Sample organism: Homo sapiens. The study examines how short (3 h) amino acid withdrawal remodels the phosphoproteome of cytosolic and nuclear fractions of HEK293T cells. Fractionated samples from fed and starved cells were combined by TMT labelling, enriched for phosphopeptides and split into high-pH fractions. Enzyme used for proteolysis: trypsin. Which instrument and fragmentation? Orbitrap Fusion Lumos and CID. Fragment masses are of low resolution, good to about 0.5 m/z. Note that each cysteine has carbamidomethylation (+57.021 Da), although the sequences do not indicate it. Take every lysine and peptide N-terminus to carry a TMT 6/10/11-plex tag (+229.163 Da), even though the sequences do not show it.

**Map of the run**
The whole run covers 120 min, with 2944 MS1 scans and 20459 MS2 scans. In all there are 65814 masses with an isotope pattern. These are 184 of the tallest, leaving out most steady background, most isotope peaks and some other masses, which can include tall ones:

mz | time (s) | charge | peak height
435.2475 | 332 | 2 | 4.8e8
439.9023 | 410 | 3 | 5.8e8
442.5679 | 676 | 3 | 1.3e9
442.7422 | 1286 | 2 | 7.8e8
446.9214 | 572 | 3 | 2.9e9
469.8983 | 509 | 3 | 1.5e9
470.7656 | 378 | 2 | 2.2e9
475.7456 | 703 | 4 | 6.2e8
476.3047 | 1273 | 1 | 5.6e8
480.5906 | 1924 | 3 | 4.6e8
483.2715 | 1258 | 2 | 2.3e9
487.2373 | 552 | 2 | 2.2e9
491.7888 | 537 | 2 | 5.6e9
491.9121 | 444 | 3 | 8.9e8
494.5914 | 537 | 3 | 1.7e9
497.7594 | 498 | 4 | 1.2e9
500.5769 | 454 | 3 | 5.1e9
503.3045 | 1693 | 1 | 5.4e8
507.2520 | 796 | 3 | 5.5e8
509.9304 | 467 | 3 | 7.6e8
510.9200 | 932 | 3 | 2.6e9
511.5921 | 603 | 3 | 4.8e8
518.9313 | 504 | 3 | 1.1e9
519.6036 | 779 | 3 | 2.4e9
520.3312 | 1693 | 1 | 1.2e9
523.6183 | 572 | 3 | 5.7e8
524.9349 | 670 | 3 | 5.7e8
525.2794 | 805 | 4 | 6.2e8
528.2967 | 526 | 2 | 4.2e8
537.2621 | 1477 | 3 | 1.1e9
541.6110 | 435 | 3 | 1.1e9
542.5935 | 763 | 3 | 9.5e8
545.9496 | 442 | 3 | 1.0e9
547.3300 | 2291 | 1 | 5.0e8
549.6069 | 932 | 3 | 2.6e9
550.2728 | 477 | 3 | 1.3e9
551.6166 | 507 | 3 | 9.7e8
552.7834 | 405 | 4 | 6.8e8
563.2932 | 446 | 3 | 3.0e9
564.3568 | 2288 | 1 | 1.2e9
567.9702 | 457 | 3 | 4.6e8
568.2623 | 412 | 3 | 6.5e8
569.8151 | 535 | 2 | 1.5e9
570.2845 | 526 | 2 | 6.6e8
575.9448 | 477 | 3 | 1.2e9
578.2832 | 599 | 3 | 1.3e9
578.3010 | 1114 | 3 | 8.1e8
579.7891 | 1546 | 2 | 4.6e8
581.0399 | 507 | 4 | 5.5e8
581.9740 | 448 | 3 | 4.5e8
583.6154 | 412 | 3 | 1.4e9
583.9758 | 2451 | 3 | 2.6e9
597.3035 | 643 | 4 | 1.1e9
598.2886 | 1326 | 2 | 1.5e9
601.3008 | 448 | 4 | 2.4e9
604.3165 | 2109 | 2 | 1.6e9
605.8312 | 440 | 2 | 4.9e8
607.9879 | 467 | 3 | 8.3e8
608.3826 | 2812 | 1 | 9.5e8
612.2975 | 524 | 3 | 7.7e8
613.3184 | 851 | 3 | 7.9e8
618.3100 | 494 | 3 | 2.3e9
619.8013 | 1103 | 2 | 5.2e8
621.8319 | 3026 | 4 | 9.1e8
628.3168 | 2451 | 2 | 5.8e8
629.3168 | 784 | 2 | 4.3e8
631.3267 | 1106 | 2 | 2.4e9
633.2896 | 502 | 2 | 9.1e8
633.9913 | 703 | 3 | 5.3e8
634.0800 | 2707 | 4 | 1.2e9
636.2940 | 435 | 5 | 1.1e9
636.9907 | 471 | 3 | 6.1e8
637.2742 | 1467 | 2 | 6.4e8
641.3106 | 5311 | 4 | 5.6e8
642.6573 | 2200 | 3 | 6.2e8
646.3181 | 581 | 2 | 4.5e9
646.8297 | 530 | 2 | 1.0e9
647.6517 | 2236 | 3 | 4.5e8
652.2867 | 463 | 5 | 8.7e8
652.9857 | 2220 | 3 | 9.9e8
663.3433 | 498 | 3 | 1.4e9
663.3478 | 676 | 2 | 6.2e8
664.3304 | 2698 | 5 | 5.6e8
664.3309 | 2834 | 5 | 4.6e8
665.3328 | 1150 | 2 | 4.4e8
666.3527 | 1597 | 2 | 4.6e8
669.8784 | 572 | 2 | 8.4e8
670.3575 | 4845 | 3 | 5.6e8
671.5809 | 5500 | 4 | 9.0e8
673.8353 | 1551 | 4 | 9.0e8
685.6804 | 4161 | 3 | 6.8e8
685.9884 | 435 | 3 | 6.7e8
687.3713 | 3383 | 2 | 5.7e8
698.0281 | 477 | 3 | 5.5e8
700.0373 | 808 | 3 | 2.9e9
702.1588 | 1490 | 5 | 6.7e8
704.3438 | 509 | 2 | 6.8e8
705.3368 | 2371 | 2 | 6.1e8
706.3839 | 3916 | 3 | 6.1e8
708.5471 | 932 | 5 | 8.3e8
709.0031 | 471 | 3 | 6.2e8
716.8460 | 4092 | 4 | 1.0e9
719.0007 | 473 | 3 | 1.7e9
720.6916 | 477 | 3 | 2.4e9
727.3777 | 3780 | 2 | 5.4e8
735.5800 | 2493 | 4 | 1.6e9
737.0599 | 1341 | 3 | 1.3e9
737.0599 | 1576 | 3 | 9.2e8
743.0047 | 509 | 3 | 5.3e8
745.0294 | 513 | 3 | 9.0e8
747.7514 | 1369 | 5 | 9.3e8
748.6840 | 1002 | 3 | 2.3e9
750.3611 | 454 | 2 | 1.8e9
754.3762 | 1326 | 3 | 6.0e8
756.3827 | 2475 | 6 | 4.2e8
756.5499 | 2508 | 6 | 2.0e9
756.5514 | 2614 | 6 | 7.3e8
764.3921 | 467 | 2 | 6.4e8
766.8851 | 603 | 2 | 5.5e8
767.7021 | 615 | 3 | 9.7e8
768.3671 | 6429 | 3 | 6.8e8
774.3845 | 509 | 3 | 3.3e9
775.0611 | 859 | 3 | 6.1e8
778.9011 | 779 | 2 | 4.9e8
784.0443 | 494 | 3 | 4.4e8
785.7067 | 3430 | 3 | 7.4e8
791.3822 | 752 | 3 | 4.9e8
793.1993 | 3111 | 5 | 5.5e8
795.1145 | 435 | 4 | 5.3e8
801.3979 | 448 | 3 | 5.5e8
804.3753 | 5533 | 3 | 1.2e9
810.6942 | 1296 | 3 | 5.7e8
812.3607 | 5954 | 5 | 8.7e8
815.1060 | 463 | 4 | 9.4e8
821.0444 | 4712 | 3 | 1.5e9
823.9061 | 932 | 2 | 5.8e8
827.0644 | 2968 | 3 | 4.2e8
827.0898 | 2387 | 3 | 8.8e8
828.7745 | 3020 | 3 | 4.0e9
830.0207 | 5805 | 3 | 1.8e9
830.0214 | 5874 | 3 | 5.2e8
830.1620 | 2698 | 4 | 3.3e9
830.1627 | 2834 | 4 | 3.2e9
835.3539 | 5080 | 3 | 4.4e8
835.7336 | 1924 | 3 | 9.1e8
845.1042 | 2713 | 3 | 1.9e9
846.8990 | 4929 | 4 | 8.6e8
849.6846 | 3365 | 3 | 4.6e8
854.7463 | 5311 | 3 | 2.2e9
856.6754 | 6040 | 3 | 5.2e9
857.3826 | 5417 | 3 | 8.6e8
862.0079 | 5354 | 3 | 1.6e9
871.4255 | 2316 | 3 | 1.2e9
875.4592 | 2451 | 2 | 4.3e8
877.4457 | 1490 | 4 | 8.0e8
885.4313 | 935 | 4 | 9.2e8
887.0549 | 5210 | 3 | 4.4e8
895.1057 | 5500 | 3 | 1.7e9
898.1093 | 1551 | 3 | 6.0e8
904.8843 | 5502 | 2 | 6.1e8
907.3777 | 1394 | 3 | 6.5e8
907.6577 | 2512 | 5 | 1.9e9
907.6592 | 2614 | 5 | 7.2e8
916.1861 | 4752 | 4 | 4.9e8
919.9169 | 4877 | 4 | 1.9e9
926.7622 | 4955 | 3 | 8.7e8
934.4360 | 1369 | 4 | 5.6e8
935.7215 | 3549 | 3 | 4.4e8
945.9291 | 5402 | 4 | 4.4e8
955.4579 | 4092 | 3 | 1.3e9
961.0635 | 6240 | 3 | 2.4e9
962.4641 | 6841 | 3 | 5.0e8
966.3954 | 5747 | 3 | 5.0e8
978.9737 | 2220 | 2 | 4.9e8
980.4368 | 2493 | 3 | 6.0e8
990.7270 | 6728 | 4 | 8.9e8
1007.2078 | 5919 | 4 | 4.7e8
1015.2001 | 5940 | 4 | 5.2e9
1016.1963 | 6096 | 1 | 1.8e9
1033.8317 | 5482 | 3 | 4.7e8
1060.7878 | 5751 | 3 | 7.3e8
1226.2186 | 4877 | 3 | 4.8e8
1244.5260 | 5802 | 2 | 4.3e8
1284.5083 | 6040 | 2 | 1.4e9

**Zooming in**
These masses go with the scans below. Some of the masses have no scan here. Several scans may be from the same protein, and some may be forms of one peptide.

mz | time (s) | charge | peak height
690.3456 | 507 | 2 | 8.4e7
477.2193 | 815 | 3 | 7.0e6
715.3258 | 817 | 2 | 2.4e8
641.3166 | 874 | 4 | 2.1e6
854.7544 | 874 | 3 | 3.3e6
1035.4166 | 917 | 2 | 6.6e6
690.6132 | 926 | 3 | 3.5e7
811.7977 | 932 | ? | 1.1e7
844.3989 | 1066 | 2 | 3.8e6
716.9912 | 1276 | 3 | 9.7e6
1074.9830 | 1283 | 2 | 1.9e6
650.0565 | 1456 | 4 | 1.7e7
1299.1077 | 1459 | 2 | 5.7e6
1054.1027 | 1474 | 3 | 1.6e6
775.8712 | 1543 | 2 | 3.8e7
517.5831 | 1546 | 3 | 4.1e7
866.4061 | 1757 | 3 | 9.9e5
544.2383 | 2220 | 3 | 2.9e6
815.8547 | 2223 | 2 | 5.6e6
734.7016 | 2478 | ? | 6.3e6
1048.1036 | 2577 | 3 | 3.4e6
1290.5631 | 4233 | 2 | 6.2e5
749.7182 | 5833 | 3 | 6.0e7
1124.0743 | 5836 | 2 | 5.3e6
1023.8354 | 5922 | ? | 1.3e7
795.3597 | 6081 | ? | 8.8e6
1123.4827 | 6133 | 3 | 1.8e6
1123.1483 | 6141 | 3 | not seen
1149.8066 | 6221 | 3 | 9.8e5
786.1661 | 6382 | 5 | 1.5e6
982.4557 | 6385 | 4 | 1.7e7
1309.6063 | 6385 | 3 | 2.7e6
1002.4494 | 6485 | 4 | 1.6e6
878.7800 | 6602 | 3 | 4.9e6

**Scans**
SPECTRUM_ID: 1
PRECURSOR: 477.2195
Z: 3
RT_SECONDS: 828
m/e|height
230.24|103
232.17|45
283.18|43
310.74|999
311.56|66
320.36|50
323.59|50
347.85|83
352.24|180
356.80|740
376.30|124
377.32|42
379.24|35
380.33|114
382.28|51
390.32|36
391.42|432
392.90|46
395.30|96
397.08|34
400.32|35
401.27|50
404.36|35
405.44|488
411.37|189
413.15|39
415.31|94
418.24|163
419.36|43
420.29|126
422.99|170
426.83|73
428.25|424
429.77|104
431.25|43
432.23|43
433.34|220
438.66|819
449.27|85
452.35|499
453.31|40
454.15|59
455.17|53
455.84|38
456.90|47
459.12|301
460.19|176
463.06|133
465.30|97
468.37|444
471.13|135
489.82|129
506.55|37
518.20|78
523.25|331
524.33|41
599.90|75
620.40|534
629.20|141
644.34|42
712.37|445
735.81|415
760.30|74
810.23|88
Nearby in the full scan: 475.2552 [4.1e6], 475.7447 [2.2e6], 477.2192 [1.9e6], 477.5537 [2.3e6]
Candidate: GMGPGT[+79.9663]PAGYGR, probability 99%
Protein: Splicing factor, proline- and glutamine-rich (SFPQ, P23246)
Fragment matches: y2 (232.17); y6++ (310.74); y7-H3PO4++ (352.24); b6-H3PO4++ (356.80); a2 (390.32); y3 (395.30); b2-H2O (400.32); b7-H3PO4++ or b6++ (405.44); b2 (418.24); b2 iso1 (419.36); y8++ (429.77); y4 (452.35); y4 iso1 (453.31); b8++ (489.82); y5 (523.25); y5 iso1 (524.33); b10++ (599.90); y6 (620.40); b5 (629.20); b6-H3PO4 (712.37); y8-H3PO4 (760.30); b6 (810.23)

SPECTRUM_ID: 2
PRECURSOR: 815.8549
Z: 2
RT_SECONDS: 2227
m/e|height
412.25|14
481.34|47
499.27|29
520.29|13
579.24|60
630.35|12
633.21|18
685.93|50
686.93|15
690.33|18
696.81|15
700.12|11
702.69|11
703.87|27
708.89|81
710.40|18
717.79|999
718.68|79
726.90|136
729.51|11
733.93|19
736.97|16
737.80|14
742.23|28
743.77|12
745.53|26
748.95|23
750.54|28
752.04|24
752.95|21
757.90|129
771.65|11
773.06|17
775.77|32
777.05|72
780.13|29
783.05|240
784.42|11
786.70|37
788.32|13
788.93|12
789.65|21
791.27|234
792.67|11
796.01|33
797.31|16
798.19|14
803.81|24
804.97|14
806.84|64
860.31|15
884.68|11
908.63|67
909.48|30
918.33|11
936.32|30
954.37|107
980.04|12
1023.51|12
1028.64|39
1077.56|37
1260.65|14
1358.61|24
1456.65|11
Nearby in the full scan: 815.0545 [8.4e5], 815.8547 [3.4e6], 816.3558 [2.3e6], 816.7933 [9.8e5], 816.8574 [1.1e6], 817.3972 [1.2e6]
Candidate: S[+79.9663]LS[+79.9663]PSHLTEDR, probability 90%
Protein: Zinc finger CCCH domain-containing protein 13 (ZC3H13, Q5T200)
Fragment matches: b2-H3PO4 (412.25); b3-H3PO4 (579.24); precursor-H2O++ (806.84); y8-H2O (936.32); y8 (954.37); y9-H3PO4 (1023.51); b10-H3PO4 (1358.61)

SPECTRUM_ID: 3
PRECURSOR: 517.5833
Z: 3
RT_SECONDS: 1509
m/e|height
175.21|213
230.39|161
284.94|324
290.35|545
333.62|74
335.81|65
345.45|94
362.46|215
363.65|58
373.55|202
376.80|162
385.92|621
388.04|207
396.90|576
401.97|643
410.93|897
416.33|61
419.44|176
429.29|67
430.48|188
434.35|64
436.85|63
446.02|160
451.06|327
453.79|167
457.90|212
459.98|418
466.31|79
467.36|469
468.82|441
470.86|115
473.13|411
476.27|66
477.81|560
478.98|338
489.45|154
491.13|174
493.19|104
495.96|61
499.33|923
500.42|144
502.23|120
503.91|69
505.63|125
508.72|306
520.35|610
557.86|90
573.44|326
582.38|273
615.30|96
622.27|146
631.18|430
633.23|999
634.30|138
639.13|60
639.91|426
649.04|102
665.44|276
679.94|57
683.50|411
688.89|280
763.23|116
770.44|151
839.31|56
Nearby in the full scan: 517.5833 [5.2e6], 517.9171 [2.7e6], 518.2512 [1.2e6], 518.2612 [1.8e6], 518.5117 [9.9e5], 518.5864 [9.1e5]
Candidate: SLS[+79.9663]PSHLTEDR, probability 85%; else S[+79.9663]LSPSHLTEDR, probability 15%
These differ only in where the modification sits.
Protein: Zinc finger CCCH domain-containing protein 13 (ZC3H13, Q5T200)
Fragment matches, assuming the first: y1 (175.21); y2 (290.35); y6++ (385.92); b6-H3PO4++ (410.93); y3 (419.44); y7++ (429.29); b2 (430.48); b6++ (459.98); b7-H3PO4++ (467.36); y8++ (477.81); b3-H3PO4 (499.33); b3-H3PO4 iso1 (500.42); y4-H2O (502.23); y4 (520.35); b8-H2O++ (557.86); b9-H3PO4++ (582.38); y5 (633.23); y5 iso1 (634.30); b10-H3PO4++ (639.91); b10-H2O++ (679.94); b5-H3PO4 (683.50); b10++ (688.89); y6 (770.44)

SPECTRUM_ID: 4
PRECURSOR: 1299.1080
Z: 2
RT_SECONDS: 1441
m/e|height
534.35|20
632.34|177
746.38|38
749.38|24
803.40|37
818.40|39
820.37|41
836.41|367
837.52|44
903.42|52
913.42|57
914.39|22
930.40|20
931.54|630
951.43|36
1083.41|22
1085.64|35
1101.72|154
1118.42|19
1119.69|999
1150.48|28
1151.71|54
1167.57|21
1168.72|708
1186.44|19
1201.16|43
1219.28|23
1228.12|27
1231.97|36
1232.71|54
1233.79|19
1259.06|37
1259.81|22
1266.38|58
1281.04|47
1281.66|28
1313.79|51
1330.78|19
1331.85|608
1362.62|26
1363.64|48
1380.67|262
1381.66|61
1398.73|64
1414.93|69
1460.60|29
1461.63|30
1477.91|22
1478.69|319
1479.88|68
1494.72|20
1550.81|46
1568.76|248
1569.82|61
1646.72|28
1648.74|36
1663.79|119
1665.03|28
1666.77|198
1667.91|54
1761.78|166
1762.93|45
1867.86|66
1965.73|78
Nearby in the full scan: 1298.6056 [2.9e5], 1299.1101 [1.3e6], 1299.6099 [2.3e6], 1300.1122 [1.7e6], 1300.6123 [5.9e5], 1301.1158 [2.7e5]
Candidate: SLSDNGQPGT[+79.9663]PDPADSGGTSAK, probability 99%
Protein: Small subunit processome component 20 homolog (UTP20, O75691)
Fragment matches: y3 (534.35); b4 (632.34); b5 (746.38); y6 (749.38); b6 (803.40); y7-H2O (818.40); y7 (836.41); y7 iso1 (837.52); a7 (903.42); b7-H2O (913.42); b7 (931.54); y8 (951.43); b9 (1085.64); y10-H2O (1101.72); y10 (1119.69); b10-H3PO4 (1168.72); y12-H2O (1313.79); y12 (1331.85); b11 (1363.64); b12-H3PO4 (1380.67); b12-H3PO4 iso1 (1381.66); b12-H2O (1460.60); b12-NH3 (1461.63); b13-H3PO4 (1477.91); b12 (1478.69); b12 iso1 (1479.88); y13-H2O (1494.72); y15-H3PO4 (1568.76); b14 (1646.72); y15-H2O (1648.74); b15-H3PO4 (1663.79); y15 (1666.77); y15 iso1 (1667.91); b15 (1761.78); b15 iso1 (1762.93); y18-H3PO4 (1867.86)

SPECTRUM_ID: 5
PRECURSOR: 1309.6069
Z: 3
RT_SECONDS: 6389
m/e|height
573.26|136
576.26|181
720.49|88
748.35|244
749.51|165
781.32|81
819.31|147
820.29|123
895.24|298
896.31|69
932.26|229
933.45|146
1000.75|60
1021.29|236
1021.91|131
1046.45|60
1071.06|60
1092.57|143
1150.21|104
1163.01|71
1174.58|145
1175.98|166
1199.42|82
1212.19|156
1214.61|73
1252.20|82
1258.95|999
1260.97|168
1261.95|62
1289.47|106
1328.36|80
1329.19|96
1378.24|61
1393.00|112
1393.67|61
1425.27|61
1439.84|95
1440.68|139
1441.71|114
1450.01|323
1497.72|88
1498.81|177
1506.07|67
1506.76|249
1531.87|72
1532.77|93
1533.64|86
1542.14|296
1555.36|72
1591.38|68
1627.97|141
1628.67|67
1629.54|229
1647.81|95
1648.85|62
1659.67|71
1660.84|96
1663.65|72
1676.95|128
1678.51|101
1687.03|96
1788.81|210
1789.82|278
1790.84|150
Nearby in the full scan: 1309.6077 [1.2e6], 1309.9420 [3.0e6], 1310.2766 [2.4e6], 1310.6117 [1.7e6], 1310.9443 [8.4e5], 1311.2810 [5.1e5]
Candidate: LDDAHSLGSGAGEGYEPIS[+79.9663]DDELDEILAGDAEK, probability 85%
Protein: Zinc finger CCCH domain-containing protein 13 (ZC3H13, Q5T200)
Fragment matches: b3 (573.26); y3 (576.26); b13++ (720.49); y5 (748.35); b5 (781.32); y6 (819.31); b16++ (895.24); y16++ (1021.91); y32-H3PO4+++ (1163.01); y9 (1174.58); b27-H3PO4++ (1506.07); y12 (1531.87); b15 (1659.67); b16 (1788.81); b16 iso1 (1789.82)

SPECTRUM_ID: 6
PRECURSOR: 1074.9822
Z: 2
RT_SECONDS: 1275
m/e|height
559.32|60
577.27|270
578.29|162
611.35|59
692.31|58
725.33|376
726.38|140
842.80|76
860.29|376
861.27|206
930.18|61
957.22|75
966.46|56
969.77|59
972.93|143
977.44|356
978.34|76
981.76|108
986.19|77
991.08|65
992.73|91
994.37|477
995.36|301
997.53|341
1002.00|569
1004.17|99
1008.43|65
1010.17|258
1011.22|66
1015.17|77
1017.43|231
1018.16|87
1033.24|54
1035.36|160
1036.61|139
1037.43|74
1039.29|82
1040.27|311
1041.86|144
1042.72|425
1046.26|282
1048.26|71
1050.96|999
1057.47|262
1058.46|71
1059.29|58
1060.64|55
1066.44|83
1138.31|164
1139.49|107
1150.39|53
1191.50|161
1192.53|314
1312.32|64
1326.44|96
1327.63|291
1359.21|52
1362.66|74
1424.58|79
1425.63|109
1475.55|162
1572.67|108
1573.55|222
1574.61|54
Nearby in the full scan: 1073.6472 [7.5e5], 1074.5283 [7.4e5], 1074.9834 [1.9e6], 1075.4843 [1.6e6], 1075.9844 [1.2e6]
Candidate: SYMNPGDQS[+79.9663]PADSNK, probability 99%
Protein: Transcription factor AP-2 gamma (TFAP2C, Q92754)
Fragment matches: y3-H2O (559.32); y3 (577.27); b3 (611.35); y4 (692.31); b4 (725.33); b4 iso1 (726.38); y6 (860.29); a7 (966.46); b7 (994.37); b7 iso1 (995.36); y8-H3PO4 (1057.47); y8-H3PO4 iso1 (1058.46); b9-H3PO4 (1191.50); y11-H3PO4 (1326.44); y10 (1327.63); y11 (1424.58); b12 (1572.67)

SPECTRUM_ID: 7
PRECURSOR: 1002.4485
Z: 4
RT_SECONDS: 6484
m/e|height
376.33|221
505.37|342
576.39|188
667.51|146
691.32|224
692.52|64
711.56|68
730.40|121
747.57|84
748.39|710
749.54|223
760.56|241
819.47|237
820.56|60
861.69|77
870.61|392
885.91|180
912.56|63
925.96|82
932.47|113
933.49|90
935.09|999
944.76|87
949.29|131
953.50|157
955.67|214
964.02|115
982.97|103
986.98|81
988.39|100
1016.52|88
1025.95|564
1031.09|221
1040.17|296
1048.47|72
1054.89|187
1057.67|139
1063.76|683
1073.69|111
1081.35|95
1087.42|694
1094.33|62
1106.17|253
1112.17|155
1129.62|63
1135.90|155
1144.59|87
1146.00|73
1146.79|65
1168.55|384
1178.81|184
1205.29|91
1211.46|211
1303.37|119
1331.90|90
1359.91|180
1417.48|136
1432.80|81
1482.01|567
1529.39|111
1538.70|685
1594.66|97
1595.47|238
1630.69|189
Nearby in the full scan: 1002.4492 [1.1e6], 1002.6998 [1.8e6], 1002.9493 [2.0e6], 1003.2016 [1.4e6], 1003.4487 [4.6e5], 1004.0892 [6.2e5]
Relative to scan 5, this peptide measures about 79.97 Da heavier. The peaks in common include that scan's y3, y5 and y6. Shifted by that mass, divided by the ion's charge: that scan's b13++ to 760.56, b16++ to 935.09.
Candidate: LDDAHS[+79.9663]LGSGAGEGYEPIS[+79.9663]DDELDEILAGDAEK, probability 55%; else LDDAHSLGS[+79.9663]GAGEGYEPIS[+79.9663]DDELDEILAGDAEK, probability 40%
These differ only in where the modification sits.
Protein: Zinc finger CCCH domain-containing protein 13 (ZC3H13, Q5T200)
Fragment matches, assuming the first: y1 (376.33); y2 (505.37); y3 (576.39); b11++ (667.51); y4 (691.32); y4 iso1 (692.52); b13-H3PO4++ (711.56); y5-H2O (730.40); y5 (748.39); y5 iso1 (749.54); b13++ (760.56); y6 (819.47); y6 iso1 (820.56); b15++ (870.61); b16-H3PO4++ (885.91); b16-H2O++ (925.96); y7 (932.47); b16++ (935.09); b18-H2O++ (1031.09); b18++ (1040.17); b22++ (1303.37); b23++ (1359.91); b24++ (1417.48); b25-H3PO4++ (1432.80); b25++ (1482.01); b26-H2O++ (1529.39); b27++ (1594.66); b28++ (1630.69)

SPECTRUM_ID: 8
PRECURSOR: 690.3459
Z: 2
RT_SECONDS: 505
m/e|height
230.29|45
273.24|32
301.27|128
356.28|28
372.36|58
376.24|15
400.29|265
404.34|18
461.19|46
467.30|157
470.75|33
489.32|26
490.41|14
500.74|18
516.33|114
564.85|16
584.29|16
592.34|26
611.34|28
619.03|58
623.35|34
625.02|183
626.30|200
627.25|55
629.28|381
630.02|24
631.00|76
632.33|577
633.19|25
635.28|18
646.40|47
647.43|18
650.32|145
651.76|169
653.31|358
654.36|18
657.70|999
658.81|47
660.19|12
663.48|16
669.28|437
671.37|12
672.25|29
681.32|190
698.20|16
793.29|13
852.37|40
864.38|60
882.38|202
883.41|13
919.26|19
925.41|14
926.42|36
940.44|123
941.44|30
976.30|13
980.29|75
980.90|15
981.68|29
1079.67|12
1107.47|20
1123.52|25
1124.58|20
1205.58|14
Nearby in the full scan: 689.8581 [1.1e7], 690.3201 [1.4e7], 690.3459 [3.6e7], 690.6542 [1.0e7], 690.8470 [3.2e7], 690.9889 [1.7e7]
Candidate: AVPSS[+79.9663]PAGSAAR, probability 95%
Protein: Coiled-coil domain-containing protein 117 (CCDC117, Q8IWD4)
Fragment matches: a1 (273.24); b1 (301.27); a2 (372.36); b2 (400.29); y5 (461.19); y7-H2O (611.34); y7 (629.28); b5-H3PO4 (653.31); b5-H3PO4 iso1 (654.36); precursor-H2O++ (681.32); y10-H3PO4 (882.38); y10 (980.29); b11-H3PO4 (1107.47)

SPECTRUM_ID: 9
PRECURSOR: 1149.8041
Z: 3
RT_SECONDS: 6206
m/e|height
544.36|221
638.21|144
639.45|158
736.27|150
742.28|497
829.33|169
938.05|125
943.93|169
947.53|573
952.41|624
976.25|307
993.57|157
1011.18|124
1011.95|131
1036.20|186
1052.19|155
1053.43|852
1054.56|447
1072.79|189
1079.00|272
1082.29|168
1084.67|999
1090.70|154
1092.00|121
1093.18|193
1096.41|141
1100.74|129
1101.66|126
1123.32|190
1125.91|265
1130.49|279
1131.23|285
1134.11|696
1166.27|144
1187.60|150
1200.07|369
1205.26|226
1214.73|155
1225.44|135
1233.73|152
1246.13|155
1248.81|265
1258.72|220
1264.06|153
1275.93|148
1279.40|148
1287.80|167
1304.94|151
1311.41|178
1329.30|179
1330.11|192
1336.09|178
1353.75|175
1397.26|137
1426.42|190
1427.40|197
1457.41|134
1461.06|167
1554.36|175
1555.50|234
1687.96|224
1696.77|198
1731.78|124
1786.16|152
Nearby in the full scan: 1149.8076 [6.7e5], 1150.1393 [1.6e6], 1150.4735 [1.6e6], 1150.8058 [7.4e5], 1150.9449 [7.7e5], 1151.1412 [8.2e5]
Candidate: EANPTPLTPGASSLSQLGAYLDS[+79.9663]DDS[+79.9663]NGS[+79.9663]N, probability 75%
Protein: Splicing factor YJU2 (YJU2, Q9BW85), if the peptide is right
Fragment matches: b3 (544.36); y5 (638.21); b5 (742.28); b17++ (947.53); b7 (952.41); b18++ (976.25); b19++ (1011.95); y9-H3PO4 (1052.19); b8 (1053.43); b8 iso1 (1054.56); b20++ (1093.18); y10-NH3 (1246.13); y11 (1426.42); y11 iso1 (1427.40); y13 (1554.36)

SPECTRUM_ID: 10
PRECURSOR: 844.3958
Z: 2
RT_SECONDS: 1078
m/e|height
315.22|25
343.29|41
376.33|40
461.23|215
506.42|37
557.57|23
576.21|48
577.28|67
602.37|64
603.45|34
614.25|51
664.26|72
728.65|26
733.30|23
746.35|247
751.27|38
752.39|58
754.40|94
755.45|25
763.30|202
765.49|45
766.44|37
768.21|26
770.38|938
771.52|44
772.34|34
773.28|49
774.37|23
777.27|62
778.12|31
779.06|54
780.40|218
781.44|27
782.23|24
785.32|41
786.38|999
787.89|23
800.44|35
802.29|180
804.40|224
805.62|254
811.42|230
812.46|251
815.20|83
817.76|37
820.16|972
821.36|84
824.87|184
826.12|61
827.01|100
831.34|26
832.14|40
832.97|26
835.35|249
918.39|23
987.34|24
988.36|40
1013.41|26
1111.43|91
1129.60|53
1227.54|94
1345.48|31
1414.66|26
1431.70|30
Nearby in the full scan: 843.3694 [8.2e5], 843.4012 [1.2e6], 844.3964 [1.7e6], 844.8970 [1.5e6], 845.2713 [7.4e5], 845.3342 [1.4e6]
Candidate: IYASSS[+79.9663]PPDTGQR, probability 90%; else IYASS[+79.9663]SPPDTGQR, probability 5%
These differ only in where the modification sits.
Protein: 5'-AMP-activated protein kinase subunit gamma-2 (PRKAG2, Q9UGJ0)
Fragment matches, assuming the first: a1 (315.22); b1 (343.29); y4 (461.23); b2 (506.42); y5 (576.21); b3 (577.28); b5-H2O (733.30); b5 (751.27); y7-H2O (752.39); y7 (770.38); y7 iso1 (771.52); precursor-H2O++ (835.35); b6 (918.39); y10-H3PO4 (1013.41); y10 (1111.43); b9-H3PO4 (1129.60); b9 (1227.54); y12 (1345.48)

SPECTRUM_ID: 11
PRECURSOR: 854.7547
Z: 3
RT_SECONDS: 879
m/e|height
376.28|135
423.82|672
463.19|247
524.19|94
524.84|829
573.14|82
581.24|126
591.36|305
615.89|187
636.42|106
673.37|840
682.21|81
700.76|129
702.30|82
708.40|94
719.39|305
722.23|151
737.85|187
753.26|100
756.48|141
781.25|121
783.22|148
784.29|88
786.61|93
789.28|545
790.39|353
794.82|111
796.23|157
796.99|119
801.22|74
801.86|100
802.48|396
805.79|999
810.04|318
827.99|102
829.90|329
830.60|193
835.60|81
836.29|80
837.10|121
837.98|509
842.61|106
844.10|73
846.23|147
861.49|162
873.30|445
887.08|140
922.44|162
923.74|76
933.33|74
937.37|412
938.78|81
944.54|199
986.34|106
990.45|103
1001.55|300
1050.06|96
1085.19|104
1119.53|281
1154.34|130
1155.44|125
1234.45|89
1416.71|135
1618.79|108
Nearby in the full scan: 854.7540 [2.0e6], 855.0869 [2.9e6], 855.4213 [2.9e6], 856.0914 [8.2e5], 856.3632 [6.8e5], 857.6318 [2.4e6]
Candidate: SKGDSDIS[+79.9663]DEEAAQQSK, probability 99%
Protein: Zinc finger CCCH domain-containing protein 13 (ZC3H13, Q5T200)
Fragment matches: y1 (376.28); b4++ (423.82); y2 (463.19); b6++ (524.84); b7++ (581.24); y3 (591.36); b8-H3PO4++ (615.89); b9-H3PO4++ (673.37); y4 (719.39); b9++ (722.23); b10-H3PO4++ (737.85); y5 (790.39); b11-H3PO4++ (802.48); y13-H3PO4++ (810.04); b12-H3PO4++ (837.98); y6 (861.49); b13-H3PO4++ (873.30); b12++ (887.08); b13++ (922.44); b5 (933.33); b14-H3PO4++ (937.37); b14++ (986.34); y7 (990.45); b15-H3PO4++ (1001.55); b16-H2O++ (1085.19); y8 (1119.53); y9 (1234.45); y11-H3PO4 (1416.71); y13-H3PO4 (1618.79)

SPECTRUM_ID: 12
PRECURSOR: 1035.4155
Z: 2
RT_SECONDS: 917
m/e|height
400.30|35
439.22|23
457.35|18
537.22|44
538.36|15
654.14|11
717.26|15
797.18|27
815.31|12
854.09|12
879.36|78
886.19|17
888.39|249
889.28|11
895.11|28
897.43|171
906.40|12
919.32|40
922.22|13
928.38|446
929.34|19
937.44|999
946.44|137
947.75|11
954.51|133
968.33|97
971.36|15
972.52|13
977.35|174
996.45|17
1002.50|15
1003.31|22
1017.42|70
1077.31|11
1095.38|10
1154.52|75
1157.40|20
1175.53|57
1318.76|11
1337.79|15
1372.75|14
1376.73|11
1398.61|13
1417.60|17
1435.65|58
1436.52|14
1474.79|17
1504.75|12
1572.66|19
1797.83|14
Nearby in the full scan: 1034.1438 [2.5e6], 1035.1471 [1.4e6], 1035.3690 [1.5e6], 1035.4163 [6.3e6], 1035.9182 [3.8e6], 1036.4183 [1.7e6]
Candidate: S[+79.9663]AS[+79.9663]PYPSHSLSS[+79.9663]PQR, probability 75%; else S[+79.9663]AS[+79.9663]PYPSHSLS[+79.9663]SPQR, probability 10%
These differ only in where the modification sits.
Protein: Zinc finger CCCH domain-containing protein 13 (ZC3H13, Q5T200)
Fragment matches, assuming the first: y3 (400.30); b3-H3PO4 (537.22); b3-H3PO4 iso1 (538.36); b5-H3PO4 (797.18); b5 (895.11); y10 (1175.53); b10-H3PO4 (1318.76); y12-H3PO4 (1337.79); y12 (1435.65); y12 iso1 (1436.52); y13-H3PO4 (1504.75); b12-H3PO4 (1572.66); b14-H3PO4 (1797.83)

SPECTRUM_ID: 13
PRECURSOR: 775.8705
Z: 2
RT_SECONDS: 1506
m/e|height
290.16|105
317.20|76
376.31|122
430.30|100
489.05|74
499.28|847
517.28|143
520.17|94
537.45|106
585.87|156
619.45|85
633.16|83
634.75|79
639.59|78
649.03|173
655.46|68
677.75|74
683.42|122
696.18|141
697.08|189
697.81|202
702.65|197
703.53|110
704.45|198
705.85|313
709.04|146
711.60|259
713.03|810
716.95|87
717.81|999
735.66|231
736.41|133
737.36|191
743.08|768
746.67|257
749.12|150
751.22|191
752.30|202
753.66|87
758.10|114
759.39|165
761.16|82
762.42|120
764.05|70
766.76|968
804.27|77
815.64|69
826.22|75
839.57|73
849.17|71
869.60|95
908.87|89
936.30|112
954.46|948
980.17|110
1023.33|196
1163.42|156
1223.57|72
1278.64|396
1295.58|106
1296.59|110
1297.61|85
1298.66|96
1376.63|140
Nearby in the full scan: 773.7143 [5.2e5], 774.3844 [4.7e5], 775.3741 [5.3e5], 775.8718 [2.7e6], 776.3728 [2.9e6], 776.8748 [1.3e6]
The same neutral mass as scan 3, in a different charge state and at about the same time. Recurring here: that scan's b2, y2, y4 and y5.
Candidate: SLS[+79.9663]PSHLTEDR, probability 90%; else SLSPS[+79.9663]HLTEDR, probability 10%
These differ only in where the modification sits.
Protein: Zinc finger CCCH domain-containing protein 13 (ZC3H13, Q5T200)
Fragment matches, assuming the first: y2 (290.16); b1 (317.20); b2 (430.30); b3-H3PO4 (499.28); y4 (520.17); y5 (633.16); b5-H3PO4 (683.42); y6-H2O (752.30); precursor-H2O++ (766.76); y7-H2O (839.57); y8 (954.46); y9-H3PO4 (1023.33); b10-H3PO4 (1278.64); b10 (1376.63)

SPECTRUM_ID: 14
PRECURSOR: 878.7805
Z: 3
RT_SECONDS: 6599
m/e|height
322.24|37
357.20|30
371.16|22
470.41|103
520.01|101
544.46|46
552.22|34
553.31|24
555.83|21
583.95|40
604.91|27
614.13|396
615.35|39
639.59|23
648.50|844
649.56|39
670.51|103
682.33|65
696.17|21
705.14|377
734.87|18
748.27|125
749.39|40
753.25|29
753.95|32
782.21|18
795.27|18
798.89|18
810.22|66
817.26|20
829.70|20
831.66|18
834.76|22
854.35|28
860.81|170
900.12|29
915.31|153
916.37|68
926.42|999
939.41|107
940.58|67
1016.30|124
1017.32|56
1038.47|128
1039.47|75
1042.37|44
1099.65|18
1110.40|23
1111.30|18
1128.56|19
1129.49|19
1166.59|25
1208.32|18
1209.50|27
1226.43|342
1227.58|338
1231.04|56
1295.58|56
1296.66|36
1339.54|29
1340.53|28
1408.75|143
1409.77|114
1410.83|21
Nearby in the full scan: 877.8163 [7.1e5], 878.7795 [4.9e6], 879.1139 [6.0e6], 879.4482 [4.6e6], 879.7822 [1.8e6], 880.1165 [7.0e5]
Candidate: STPVPEVVQELPLTS[+79.9663]PVDDFR, probability 98%
Protein: Occludin (OCLN, Q16625)
Fragment matches: b7++ (470.41); b8++ (520.01); y4 (552.22); y10++ or b4 (614.13); b10++ (648.50); y11++ (670.51); b11++ (705.14); y6 (748.27); y6 iso1 (749.39); b12++ (753.25); y7-H3PO4 (817.26); b14++ (860.81); y7 (915.31); y7 iso1 (916.37); b7 (939.41); b7 iso1 (940.58); y8 (1016.30); y8 iso1 (1017.32); b8 (1038.47); b8 iso1 (1039.47); y20-H3PO4++ (1110.40); y10-H3PO4 (1128.56); b9 (1166.59); y10 (1226.43); b10 (1295.58); b10 iso1 (1296.66); y11 (1339.54); y11 iso1 (1340.53); b11 (1408.75); b11 iso1 (1409.77)

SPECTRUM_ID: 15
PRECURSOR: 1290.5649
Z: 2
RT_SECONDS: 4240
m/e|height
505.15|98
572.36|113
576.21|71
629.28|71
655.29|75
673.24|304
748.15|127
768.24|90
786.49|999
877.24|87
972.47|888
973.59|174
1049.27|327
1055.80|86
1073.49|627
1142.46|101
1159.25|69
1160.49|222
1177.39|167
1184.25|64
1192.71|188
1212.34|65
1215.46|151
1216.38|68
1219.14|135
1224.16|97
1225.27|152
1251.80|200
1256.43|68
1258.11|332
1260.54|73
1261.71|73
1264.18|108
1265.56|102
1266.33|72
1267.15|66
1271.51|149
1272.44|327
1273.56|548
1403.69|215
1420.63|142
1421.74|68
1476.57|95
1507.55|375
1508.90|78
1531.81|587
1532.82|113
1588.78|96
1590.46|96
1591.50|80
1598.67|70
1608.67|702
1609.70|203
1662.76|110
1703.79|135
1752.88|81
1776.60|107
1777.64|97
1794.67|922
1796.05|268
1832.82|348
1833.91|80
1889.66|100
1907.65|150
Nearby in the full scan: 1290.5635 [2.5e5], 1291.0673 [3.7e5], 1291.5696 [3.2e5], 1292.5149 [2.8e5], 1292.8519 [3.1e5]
Candidate: DNLTLWTSENQGDEGDAGEGEN, probability 90%
Protein: 14-3-3 protein beta/alpha (YWHAB, P31946)
Fragment matches: y5 (505.15); b3 (572.36); y6 (576.21); b4-H2O (655.29); b4 (673.24); y8 (748.15); b5-H2O (768.24); b5 (786.49); y9 (877.24); b6 (972.47); b6 iso1 (973.59); y11 (1049.27); b7 (1073.49); b8-H2O (1142.46); y12-H2O (1159.25); b8 (1160.49); y12 (1177.39); b9-H2O (1271.51); b10 (1403.69); y14 (1420.63); y14 iso1 (1421.74); y15 (1507.55); b11 (1531.81); b11 iso1 (1532.82); b12 (1588.78); y16-H2O (1590.46); y16-H2O iso1 (1591.50); y16 (1608.67); y16 iso1 (1609.70); b13 (1703.79); y17-H2O (1776.60); y17-H2O iso1 (1777.64); y17 (1794.67); b14 (1832.82); b14 iso1 (1833.91); b15 or y18-H2O (1889.66); y18 (1907.65)

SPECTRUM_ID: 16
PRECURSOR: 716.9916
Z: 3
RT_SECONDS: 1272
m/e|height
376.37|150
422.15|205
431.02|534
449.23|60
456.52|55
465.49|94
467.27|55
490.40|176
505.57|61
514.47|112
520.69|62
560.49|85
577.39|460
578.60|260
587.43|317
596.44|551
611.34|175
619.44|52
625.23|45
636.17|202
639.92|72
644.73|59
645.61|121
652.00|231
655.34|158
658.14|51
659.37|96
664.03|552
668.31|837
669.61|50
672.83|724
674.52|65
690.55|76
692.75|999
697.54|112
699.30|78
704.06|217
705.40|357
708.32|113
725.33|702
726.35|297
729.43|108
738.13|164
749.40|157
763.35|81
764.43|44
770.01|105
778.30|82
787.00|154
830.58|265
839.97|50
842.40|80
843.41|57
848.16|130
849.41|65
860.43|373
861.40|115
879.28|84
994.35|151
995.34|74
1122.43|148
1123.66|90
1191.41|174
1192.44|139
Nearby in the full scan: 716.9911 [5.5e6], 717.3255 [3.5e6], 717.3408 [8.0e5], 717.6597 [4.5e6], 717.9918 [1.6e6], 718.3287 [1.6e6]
Same neutral mass as scan 6, in a different charge state and at about the same time. Recurring here: scan 6's b3, b4, b7, y3 and y6.
Candidate: SYMNPGDQS[+79.9663]PADSNK, probability 99%
Protein: Transcription factor AP-2 gamma (TFAP2C, Q92754)
Fragment matches: y1 (376.37); y6++ (431.02); y7-H3PO4++ (465.49); y2 (490.40); y7++ (514.47); y3 (577.39); b9-H3PO4++ (596.44); b3 (611.34); y9++ or b9-H2O++ (636.17); b10-H3PO4++ (644.73); b9++ (645.61); y11-H3PO4++ or y10++ (664.03); y4-H2O (674.52); y11-H2O++ (704.06); b4-NH3 (708.32); b4 (725.33); b4 iso1 (726.35); b11++ (729.43); b12-H3PO4++ (738.13); y5 (763.35); y5 iso1 (764.43); y12++ (770.01); b12++ (787.00); b13++ (830.58); y6-H2O (842.40); y6 (860.43); b6 (879.28); b7 (994.35); b7 iso1 (995.34); b8 (1122.43)

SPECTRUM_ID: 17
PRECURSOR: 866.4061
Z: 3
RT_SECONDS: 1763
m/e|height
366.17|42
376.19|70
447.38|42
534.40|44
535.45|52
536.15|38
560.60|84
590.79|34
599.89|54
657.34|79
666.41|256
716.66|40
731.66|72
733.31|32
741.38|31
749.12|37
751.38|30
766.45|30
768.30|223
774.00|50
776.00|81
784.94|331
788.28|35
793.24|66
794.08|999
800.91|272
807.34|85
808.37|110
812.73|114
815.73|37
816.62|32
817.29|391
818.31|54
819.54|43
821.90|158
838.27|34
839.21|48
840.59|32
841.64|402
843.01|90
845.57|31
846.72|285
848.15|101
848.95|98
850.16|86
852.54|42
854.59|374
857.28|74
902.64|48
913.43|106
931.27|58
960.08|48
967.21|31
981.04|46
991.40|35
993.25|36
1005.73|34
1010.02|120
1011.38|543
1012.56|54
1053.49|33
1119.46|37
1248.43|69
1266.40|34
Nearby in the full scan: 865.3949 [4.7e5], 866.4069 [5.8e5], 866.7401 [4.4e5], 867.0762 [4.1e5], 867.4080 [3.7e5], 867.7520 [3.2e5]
Candidate: SLS[+79.9663]DNGQPGTPDPADSGGTSAK, probability 70%; else S[+79.9663]LSDNGQPGTPDPADSGGTSAK, probability 15%
These differ only in where the modification sits.
Protein: Small subunit processome component 20 homolog (UTP20, O75691)
Fragment matches, assuming the first: y1 (376.19); y2 (447.38); y3 (534.40); y10++ (560.60); y12++ (666.41); y15-H2O++ (784.94); y15++ (794.08); b5-H2O (808.37); b7-H3PO4 (913.43); b7 (1011.38); b7 iso1 (1012.56); y10 (1119.46)

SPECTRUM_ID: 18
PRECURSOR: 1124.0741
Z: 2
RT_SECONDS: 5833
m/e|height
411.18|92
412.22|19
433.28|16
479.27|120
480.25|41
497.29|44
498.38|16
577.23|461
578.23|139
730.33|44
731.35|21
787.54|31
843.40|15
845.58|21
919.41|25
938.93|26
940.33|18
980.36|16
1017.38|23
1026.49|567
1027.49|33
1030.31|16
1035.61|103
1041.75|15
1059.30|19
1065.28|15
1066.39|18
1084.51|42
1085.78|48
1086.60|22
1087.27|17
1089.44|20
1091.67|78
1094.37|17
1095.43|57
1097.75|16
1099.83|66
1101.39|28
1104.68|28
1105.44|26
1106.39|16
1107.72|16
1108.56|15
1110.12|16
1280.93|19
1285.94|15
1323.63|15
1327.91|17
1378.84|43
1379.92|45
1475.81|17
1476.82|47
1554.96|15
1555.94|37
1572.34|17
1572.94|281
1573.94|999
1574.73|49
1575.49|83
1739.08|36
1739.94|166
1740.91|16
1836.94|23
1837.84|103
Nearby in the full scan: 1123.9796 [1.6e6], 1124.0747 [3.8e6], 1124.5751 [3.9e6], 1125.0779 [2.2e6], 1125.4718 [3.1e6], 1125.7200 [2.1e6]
Candidate: T[+79.9663]PS[+79.9663]PPPPIPEDIALGK, probability 99%
Protein: Zinc finger CCCH domain-containing protein 13 (ZC3H13, Q5T200)
Fragment matches: b1 (411.18); b1 iso1 (412.22); y2 (433.28); b3-H3PO4 (577.23); b3-H3PO4 iso1 (578.23); y6 (845.58); a7 (1035.61); y11 (1378.84); y11 iso1 (1379.92); y13-H2O (1554.96); y13-NH3 (1555.94); y13 (1572.94); y15-H3PO4 (1739.08); y14 (1739.94); y14 iso1 (1740.91); y15 (1836.94)

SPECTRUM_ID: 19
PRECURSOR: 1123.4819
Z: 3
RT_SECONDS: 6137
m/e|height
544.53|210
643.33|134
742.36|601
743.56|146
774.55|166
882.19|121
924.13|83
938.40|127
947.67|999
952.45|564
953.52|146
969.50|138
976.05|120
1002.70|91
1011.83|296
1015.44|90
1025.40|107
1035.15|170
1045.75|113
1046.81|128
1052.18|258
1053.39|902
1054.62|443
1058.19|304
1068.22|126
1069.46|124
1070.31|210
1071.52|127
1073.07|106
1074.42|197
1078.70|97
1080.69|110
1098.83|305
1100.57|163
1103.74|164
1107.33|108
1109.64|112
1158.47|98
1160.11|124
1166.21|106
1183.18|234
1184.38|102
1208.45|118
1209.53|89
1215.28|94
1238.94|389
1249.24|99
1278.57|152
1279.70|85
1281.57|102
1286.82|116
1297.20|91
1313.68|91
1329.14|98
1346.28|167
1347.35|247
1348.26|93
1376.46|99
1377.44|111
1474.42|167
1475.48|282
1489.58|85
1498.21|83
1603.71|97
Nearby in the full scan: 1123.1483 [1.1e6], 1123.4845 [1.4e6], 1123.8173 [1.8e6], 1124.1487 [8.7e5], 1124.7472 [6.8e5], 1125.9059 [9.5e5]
Candidate: EANPTPLTPGASSLSQLGAYLDS[+79.9663]DDSNGS[+79.9663]N selected as M+1, probability 40%; else EANPTPLTPGASSLSQLGAYLDSDDS[+79.9663]NGS[+79.9663]N selected as M+1, probability 25%; else EANPTPLTPGASSLSQLGAYLDS[+79.9663]DDS[+79.9663]NGSN selected as M+1, probability 20%
These differ only in where the modification sits.
Protein: Splicing factor YJU2 (YJU2, Q9BW85), if the peptide is right
Fragment matches, assuming the first: b5 (742.36); b5 iso1 (743.56); b17++ (947.67); b7 (952.45); b7 iso1 (953.52); b18++ (976.05); b19-H2O++ (1002.70); b19++ (1011.83); y9-H2O (1052.18); b8 (1053.39); y9 (1070.31); y10-NH3 (1166.21); y10 (1183.18); y10 iso1 (1184.38); b11 (1278.57); b11 iso1 (1279.70); b23-H2O++ (1281.57); y11 (1346.28); y13-H3PO4 (1376.46); y13 (1474.42); y14-H3PO4 (1489.58)

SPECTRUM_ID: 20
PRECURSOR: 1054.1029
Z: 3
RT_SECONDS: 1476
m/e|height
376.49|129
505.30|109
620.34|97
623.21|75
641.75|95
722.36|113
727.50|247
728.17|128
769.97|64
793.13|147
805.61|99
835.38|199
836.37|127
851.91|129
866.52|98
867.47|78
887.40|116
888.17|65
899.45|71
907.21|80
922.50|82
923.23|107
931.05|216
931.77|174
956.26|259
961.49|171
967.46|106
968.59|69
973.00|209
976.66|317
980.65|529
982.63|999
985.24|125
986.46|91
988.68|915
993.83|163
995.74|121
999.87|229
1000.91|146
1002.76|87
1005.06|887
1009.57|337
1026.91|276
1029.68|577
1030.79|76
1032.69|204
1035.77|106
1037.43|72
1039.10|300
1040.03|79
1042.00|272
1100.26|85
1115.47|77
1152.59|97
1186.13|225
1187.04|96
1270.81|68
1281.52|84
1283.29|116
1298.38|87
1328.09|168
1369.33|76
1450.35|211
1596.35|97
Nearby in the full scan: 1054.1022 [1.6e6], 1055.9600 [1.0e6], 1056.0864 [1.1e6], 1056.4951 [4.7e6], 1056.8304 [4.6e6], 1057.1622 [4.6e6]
Candidate: QQHVISTEEGDMM[+15.9949]ET[+79.9663]NS[+79.9663]TDDEK selected as M+2, probability 55%; else QQHVISTEEGDM[+15.9949]MET[+79.9663]NS[+79.9663]TDDEK selected as M+2, probability 30%; else QQHVISTEEGDMM[+15.9949]ETNS[+79.9663]T[+79.9663]DDEK selected as M+2, probability 10%; else QQHVISTEEGDMM[+15.9949]ET[+79.9663]NST[+79.9663]DDEK selected as M+2, probability 5%
These differ only in where the modification sits.
Protein: Histone deacetylase complex subunit SAP130 (SAP130, Q9H0E3)
Fragment matches, assuming the first: y1 (376.49); y2 (505.30); y3 (620.34); b3 (623.21); b4 (722.36); b11++ (727.50); b12++ (793.13); b5 (835.38); b13++ (866.52); b6 (922.50); b14++ (931.05); b16-H3PO4++ (1029.68); b8 (1152.59); b9 or y8-NH3 (1281.52); y8 (1298.38)

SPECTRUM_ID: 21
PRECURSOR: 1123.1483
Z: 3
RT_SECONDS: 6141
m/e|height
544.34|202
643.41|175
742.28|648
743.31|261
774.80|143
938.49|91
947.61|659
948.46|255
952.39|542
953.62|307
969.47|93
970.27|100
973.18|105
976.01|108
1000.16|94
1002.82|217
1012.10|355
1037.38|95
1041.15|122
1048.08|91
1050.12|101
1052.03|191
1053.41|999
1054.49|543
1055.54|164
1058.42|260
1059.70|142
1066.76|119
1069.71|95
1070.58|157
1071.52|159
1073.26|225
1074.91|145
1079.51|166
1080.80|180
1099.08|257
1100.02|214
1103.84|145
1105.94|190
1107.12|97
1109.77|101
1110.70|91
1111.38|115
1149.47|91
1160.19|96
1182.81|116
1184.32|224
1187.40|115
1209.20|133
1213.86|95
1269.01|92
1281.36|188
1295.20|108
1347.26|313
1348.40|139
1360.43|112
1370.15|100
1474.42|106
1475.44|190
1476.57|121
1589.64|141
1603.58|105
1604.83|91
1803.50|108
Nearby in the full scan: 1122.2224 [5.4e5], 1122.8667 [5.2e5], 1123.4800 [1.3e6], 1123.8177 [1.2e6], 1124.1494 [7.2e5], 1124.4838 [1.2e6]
Candidate: EANPTPLTPGASSLSQLGAYLDS[+79.9663]DDSNGS[+79.9663]N, probability 20%; else EANPTPLTPGASSLSQLGAYLDS[+79.9663]DDS[+79.9663]NGSN, probability 15%; else EANPTPLTPGASSLSQLGAYLDSDDS[+79.9663]NGS[+79.9663]N, probability 15%
These differ only in where the modification sits.
Protein: Splicing factor YJU2 (YJU2, Q9BW85), if the peptide is right
Fragment matches, assuming the first: b3 (544.34); b5 (742.28); b5 iso1 (743.31); b17-H2O++ (938.49); b17++ (947.61); b7 (952.39); b18++ (976.01); y9-H2O (1052.03); b8 (1053.41); b8 iso1 (1054.49); b21++ (1149.47); y13 (1474.42)

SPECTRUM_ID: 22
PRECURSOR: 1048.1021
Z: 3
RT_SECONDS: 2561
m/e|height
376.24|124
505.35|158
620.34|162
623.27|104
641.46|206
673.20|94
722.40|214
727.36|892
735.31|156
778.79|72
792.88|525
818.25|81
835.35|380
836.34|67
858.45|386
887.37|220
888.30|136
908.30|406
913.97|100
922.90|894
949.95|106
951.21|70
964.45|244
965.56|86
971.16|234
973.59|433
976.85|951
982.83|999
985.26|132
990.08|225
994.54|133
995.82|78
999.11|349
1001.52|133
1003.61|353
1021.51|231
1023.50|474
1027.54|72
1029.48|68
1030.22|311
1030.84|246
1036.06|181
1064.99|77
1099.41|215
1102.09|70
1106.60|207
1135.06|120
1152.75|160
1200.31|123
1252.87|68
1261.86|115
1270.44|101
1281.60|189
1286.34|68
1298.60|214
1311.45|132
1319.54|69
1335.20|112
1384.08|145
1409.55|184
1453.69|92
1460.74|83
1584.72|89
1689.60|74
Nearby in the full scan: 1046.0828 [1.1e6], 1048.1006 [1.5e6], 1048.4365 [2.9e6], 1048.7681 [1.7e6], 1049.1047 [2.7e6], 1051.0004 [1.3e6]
Candidate: QQHVISTEEGDMMETNS[+79.9663]T[+79.9663]DDEK, probability 45%; else QQHVISTEEGDMMET[+79.9663]NS[+79.9663]TDDEK, probability 35%; else QQHVISTEEGDMMET[+79.9663]NST[+79.9663]DDEK, probability 20%
These differ only in where the modification sits.
Protein: Histone deacetylase complex subunit SAP130 (SAP130, Q9H0E3)
Fragment matches, assuming the first: y1 (376.24); y2 (505.35); y3 (620.34); b3 (623.27); b9++ (641.46); b4 (722.40); b11++ (727.36); y4 (735.31); b12++ (792.88); y5-H3PO4 or b5-NH3 (818.25); b5 (835.35); b13++ (858.45); b14-H2O++ (913.97); b14++ (922.90); b15-H2O++ (964.45); b15++ (973.59); y6-H3PO4 (985.26); y14++ (995.82); b16-H2O++ (1021.51); b7 (1023.50); b16++ (1030.22); b17-H3PO4++ (1064.99); y7-H3PO4 (1099.41); y16-H2O++ (1102.09); b8 (1152.75); b19-H2O++ (1252.87); b19++ (1261.86); b20-H3PO4++ (1270.44); b9 (1281.60); y8 (1298.60); b20++ (1319.54); b21-H3PO4++ (1335.20); b21++ or y21-H2O++ (1384.08); y9-H2O (1409.55); b11 (1453.69); y10-H3PO4 (1460.74); b12 (1584.72); y11 (1689.60)

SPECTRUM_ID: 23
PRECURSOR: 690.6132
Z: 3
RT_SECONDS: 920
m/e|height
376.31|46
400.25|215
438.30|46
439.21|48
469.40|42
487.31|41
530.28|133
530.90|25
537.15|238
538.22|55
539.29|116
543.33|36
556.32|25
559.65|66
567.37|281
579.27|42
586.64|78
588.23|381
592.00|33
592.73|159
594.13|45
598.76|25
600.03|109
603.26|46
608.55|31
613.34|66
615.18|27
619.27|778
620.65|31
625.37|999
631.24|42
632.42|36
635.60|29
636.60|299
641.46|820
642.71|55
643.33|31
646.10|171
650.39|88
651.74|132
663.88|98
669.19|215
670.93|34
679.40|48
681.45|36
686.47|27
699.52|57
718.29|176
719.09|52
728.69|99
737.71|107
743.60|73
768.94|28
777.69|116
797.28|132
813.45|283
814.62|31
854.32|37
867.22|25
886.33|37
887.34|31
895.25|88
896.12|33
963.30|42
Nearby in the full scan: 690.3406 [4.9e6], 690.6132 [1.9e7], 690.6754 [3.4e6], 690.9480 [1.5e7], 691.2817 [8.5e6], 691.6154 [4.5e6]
Candidate: S[+79.9663]AS[+79.9663]PYPSHSLSS[+79.9663]PQR, probability 45%; else S[+79.9663]AS[+79.9663]PYPSHSLS[+79.9663]SPQR, probability 35%; else S[+79.9663]AS[+79.9663]PYPSHS[+79.9663]LSSPQR, probability 15%
These differ only in where the modification sits.
Protein: Zinc finger CCCH domain-containing protein 13 (ZC3H13, Q5T200)
Fragment matches, assuming the first: y3 (400.25); y4-H3PO4 (469.40); b3-H3PO4 (537.15); b3-H3PO4 iso1 (538.22); y5-H3PO4 (556.32); y4 (567.37); y10++ (588.23); b9-H3PO4++ (603.26); y12++ (718.29); b5-H3PO4 (797.28); y7 (854.32); b5 (895.25); b5 iso1 (896.12)

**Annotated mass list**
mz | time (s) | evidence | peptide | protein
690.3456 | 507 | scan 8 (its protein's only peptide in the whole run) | AVPSS[+79.9663]PAGSAAR | CCDC117 (rests on one peptide)
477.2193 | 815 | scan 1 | GMGPGT[+79.9663]PAGYGR | SFPQ
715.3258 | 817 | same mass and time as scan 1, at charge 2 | GMGPGT[+79.9663]PAGYGR | SFPQ
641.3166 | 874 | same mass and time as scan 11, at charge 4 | SKGDSDIS[+79.9663]DEEAAQQSK | ZC3H13
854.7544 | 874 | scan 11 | SKGDSDIS[+79.9663]DEEAAQQSK | ZC3H13
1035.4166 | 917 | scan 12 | S[+79.9663]AS[+79.9663]PYPSHSLSS[+79.9663]PQR (site uncertain) | ZC3H13
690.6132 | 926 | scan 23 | S[+79.9663]AS[+79.9663]PYPSHSLSS[+79.9663]PQR (site uncertain) | ZC3H13
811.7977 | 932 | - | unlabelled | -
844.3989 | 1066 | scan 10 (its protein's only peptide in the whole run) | IYASSS[+79.9663]PPDTGQR (site uncertain) | PRKAG2 (rests on one peptide)
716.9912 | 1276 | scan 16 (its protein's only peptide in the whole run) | SYMNPGDQS[+79.9663]PADSNK | TFAP2C (rests on one peptide)
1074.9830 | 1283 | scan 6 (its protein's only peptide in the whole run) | SYMNPGDQS[+79.9663]PADSNK | TFAP2C (rests on one peptide)
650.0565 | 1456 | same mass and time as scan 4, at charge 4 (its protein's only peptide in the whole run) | SLSDNGQPGT[+79.9663]PDPADSGGTSAK | UTP20 (rests on one peptide)
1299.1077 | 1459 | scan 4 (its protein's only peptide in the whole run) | SLSDNGQPGT[+79.9663]PDPADSGGTSAK | UTP20 (rests on one peptide)
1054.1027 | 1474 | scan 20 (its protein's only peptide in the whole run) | QQHVISTEEGDMM[+15.9949]ET[+79.9663]NS[+79.9663]TDDEK selected as M+2 (site uncertain) | SAP130 (rests on one peptide)
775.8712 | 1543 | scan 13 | SLS[+79.9663]PSHLTEDR (site uncertain) | ZC3H13
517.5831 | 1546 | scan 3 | SLS[+79.9663]PSHLTEDR (site uncertain) | ZC3H13
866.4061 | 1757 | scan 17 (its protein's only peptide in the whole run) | SLS[+79.9663]DNGQPGTPDPADSGGTSAK (site uncertain) | UTP20 (rests on one peptide)
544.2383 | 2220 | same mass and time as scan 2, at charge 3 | S[+79.9663]LS[+79.9663]PSHLTEDR | ZC3H13
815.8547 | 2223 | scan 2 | S[+79.9663]LS[+79.9663]PSHLTEDR | ZC3H13
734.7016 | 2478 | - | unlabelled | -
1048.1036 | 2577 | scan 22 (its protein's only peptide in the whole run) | QQHVISTEEGDMMETNS[+79.9663]T[+79.9663]DDEK (site uncertain) | SAP130 (rests on one peptide)
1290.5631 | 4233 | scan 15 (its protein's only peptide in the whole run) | DNLTLWTSENQGDEGDAGEGEN | YWHAB (rests on one peptide)
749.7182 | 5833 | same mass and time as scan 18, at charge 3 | T[+79.9663]PS[+79.9663]PPPPIPEDIALGK | ZC3H13
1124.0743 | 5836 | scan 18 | T[+79.9663]PS[+79.9663]PPPPIPEDIALGK | ZC3H13
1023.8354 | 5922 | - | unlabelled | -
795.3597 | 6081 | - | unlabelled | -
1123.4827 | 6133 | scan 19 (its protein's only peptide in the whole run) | EANPTPLTPGASSLSQLGAYLDS[+79.9663]DDSNGS[+79.9663]N selected as M+1 (only a guess) | YJU2, if the peptide is right (rests on one peptide)
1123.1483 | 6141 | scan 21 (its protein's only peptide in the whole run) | EANPTPLTPGASSLSQLGAYLDS[+79.9663]DDSNGS[+79.9663]N (only a guess) | YJU2, if the peptide is right (rests on one peptide)
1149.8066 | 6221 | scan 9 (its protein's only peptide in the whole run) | EANPTPLTPGASSLSQLGAYLDS[+79.9663]DDS[+79.9663]NGS[+79.9663]N (uncertain) | YJU2, if the peptide is right (rests on one peptide)
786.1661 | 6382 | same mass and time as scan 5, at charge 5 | LDDAHSLGSGAGEGYEPIS[+79.9663]DDELDEILAGDAEK | ZC3H13
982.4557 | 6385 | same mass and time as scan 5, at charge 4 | LDDAHSLGSGAGEGYEPIS[+79.9663]DDELDEILAGDAEK | ZC3H13
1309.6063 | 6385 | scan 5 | LDDAHSLGSGAGEGYEPIS[+79.9663]DDELDEILAGDAEK | ZC3H13
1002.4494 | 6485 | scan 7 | LDDAHS[+79.9663]LGSGAGEGYEPIS[+79.9663]DDELDEILAGDAEK (site uncertain) | ZC3H13
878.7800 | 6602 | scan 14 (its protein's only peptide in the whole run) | STPVPEVVQELPLTS[+79.9663]PVDDFR | OCLN (rests on one peptide)

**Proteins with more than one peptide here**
- Scans 2, 3, 5, 7, 11, 12, 13, 18 and 23: 5 peptides of Zinc finger CCCH domain-containing protein 13 (ZC3H13, Q5T200). These scans cover residues 263-278, 370-384, 875-885, 1010-1026 and 1447-1479 of its 1668 residues.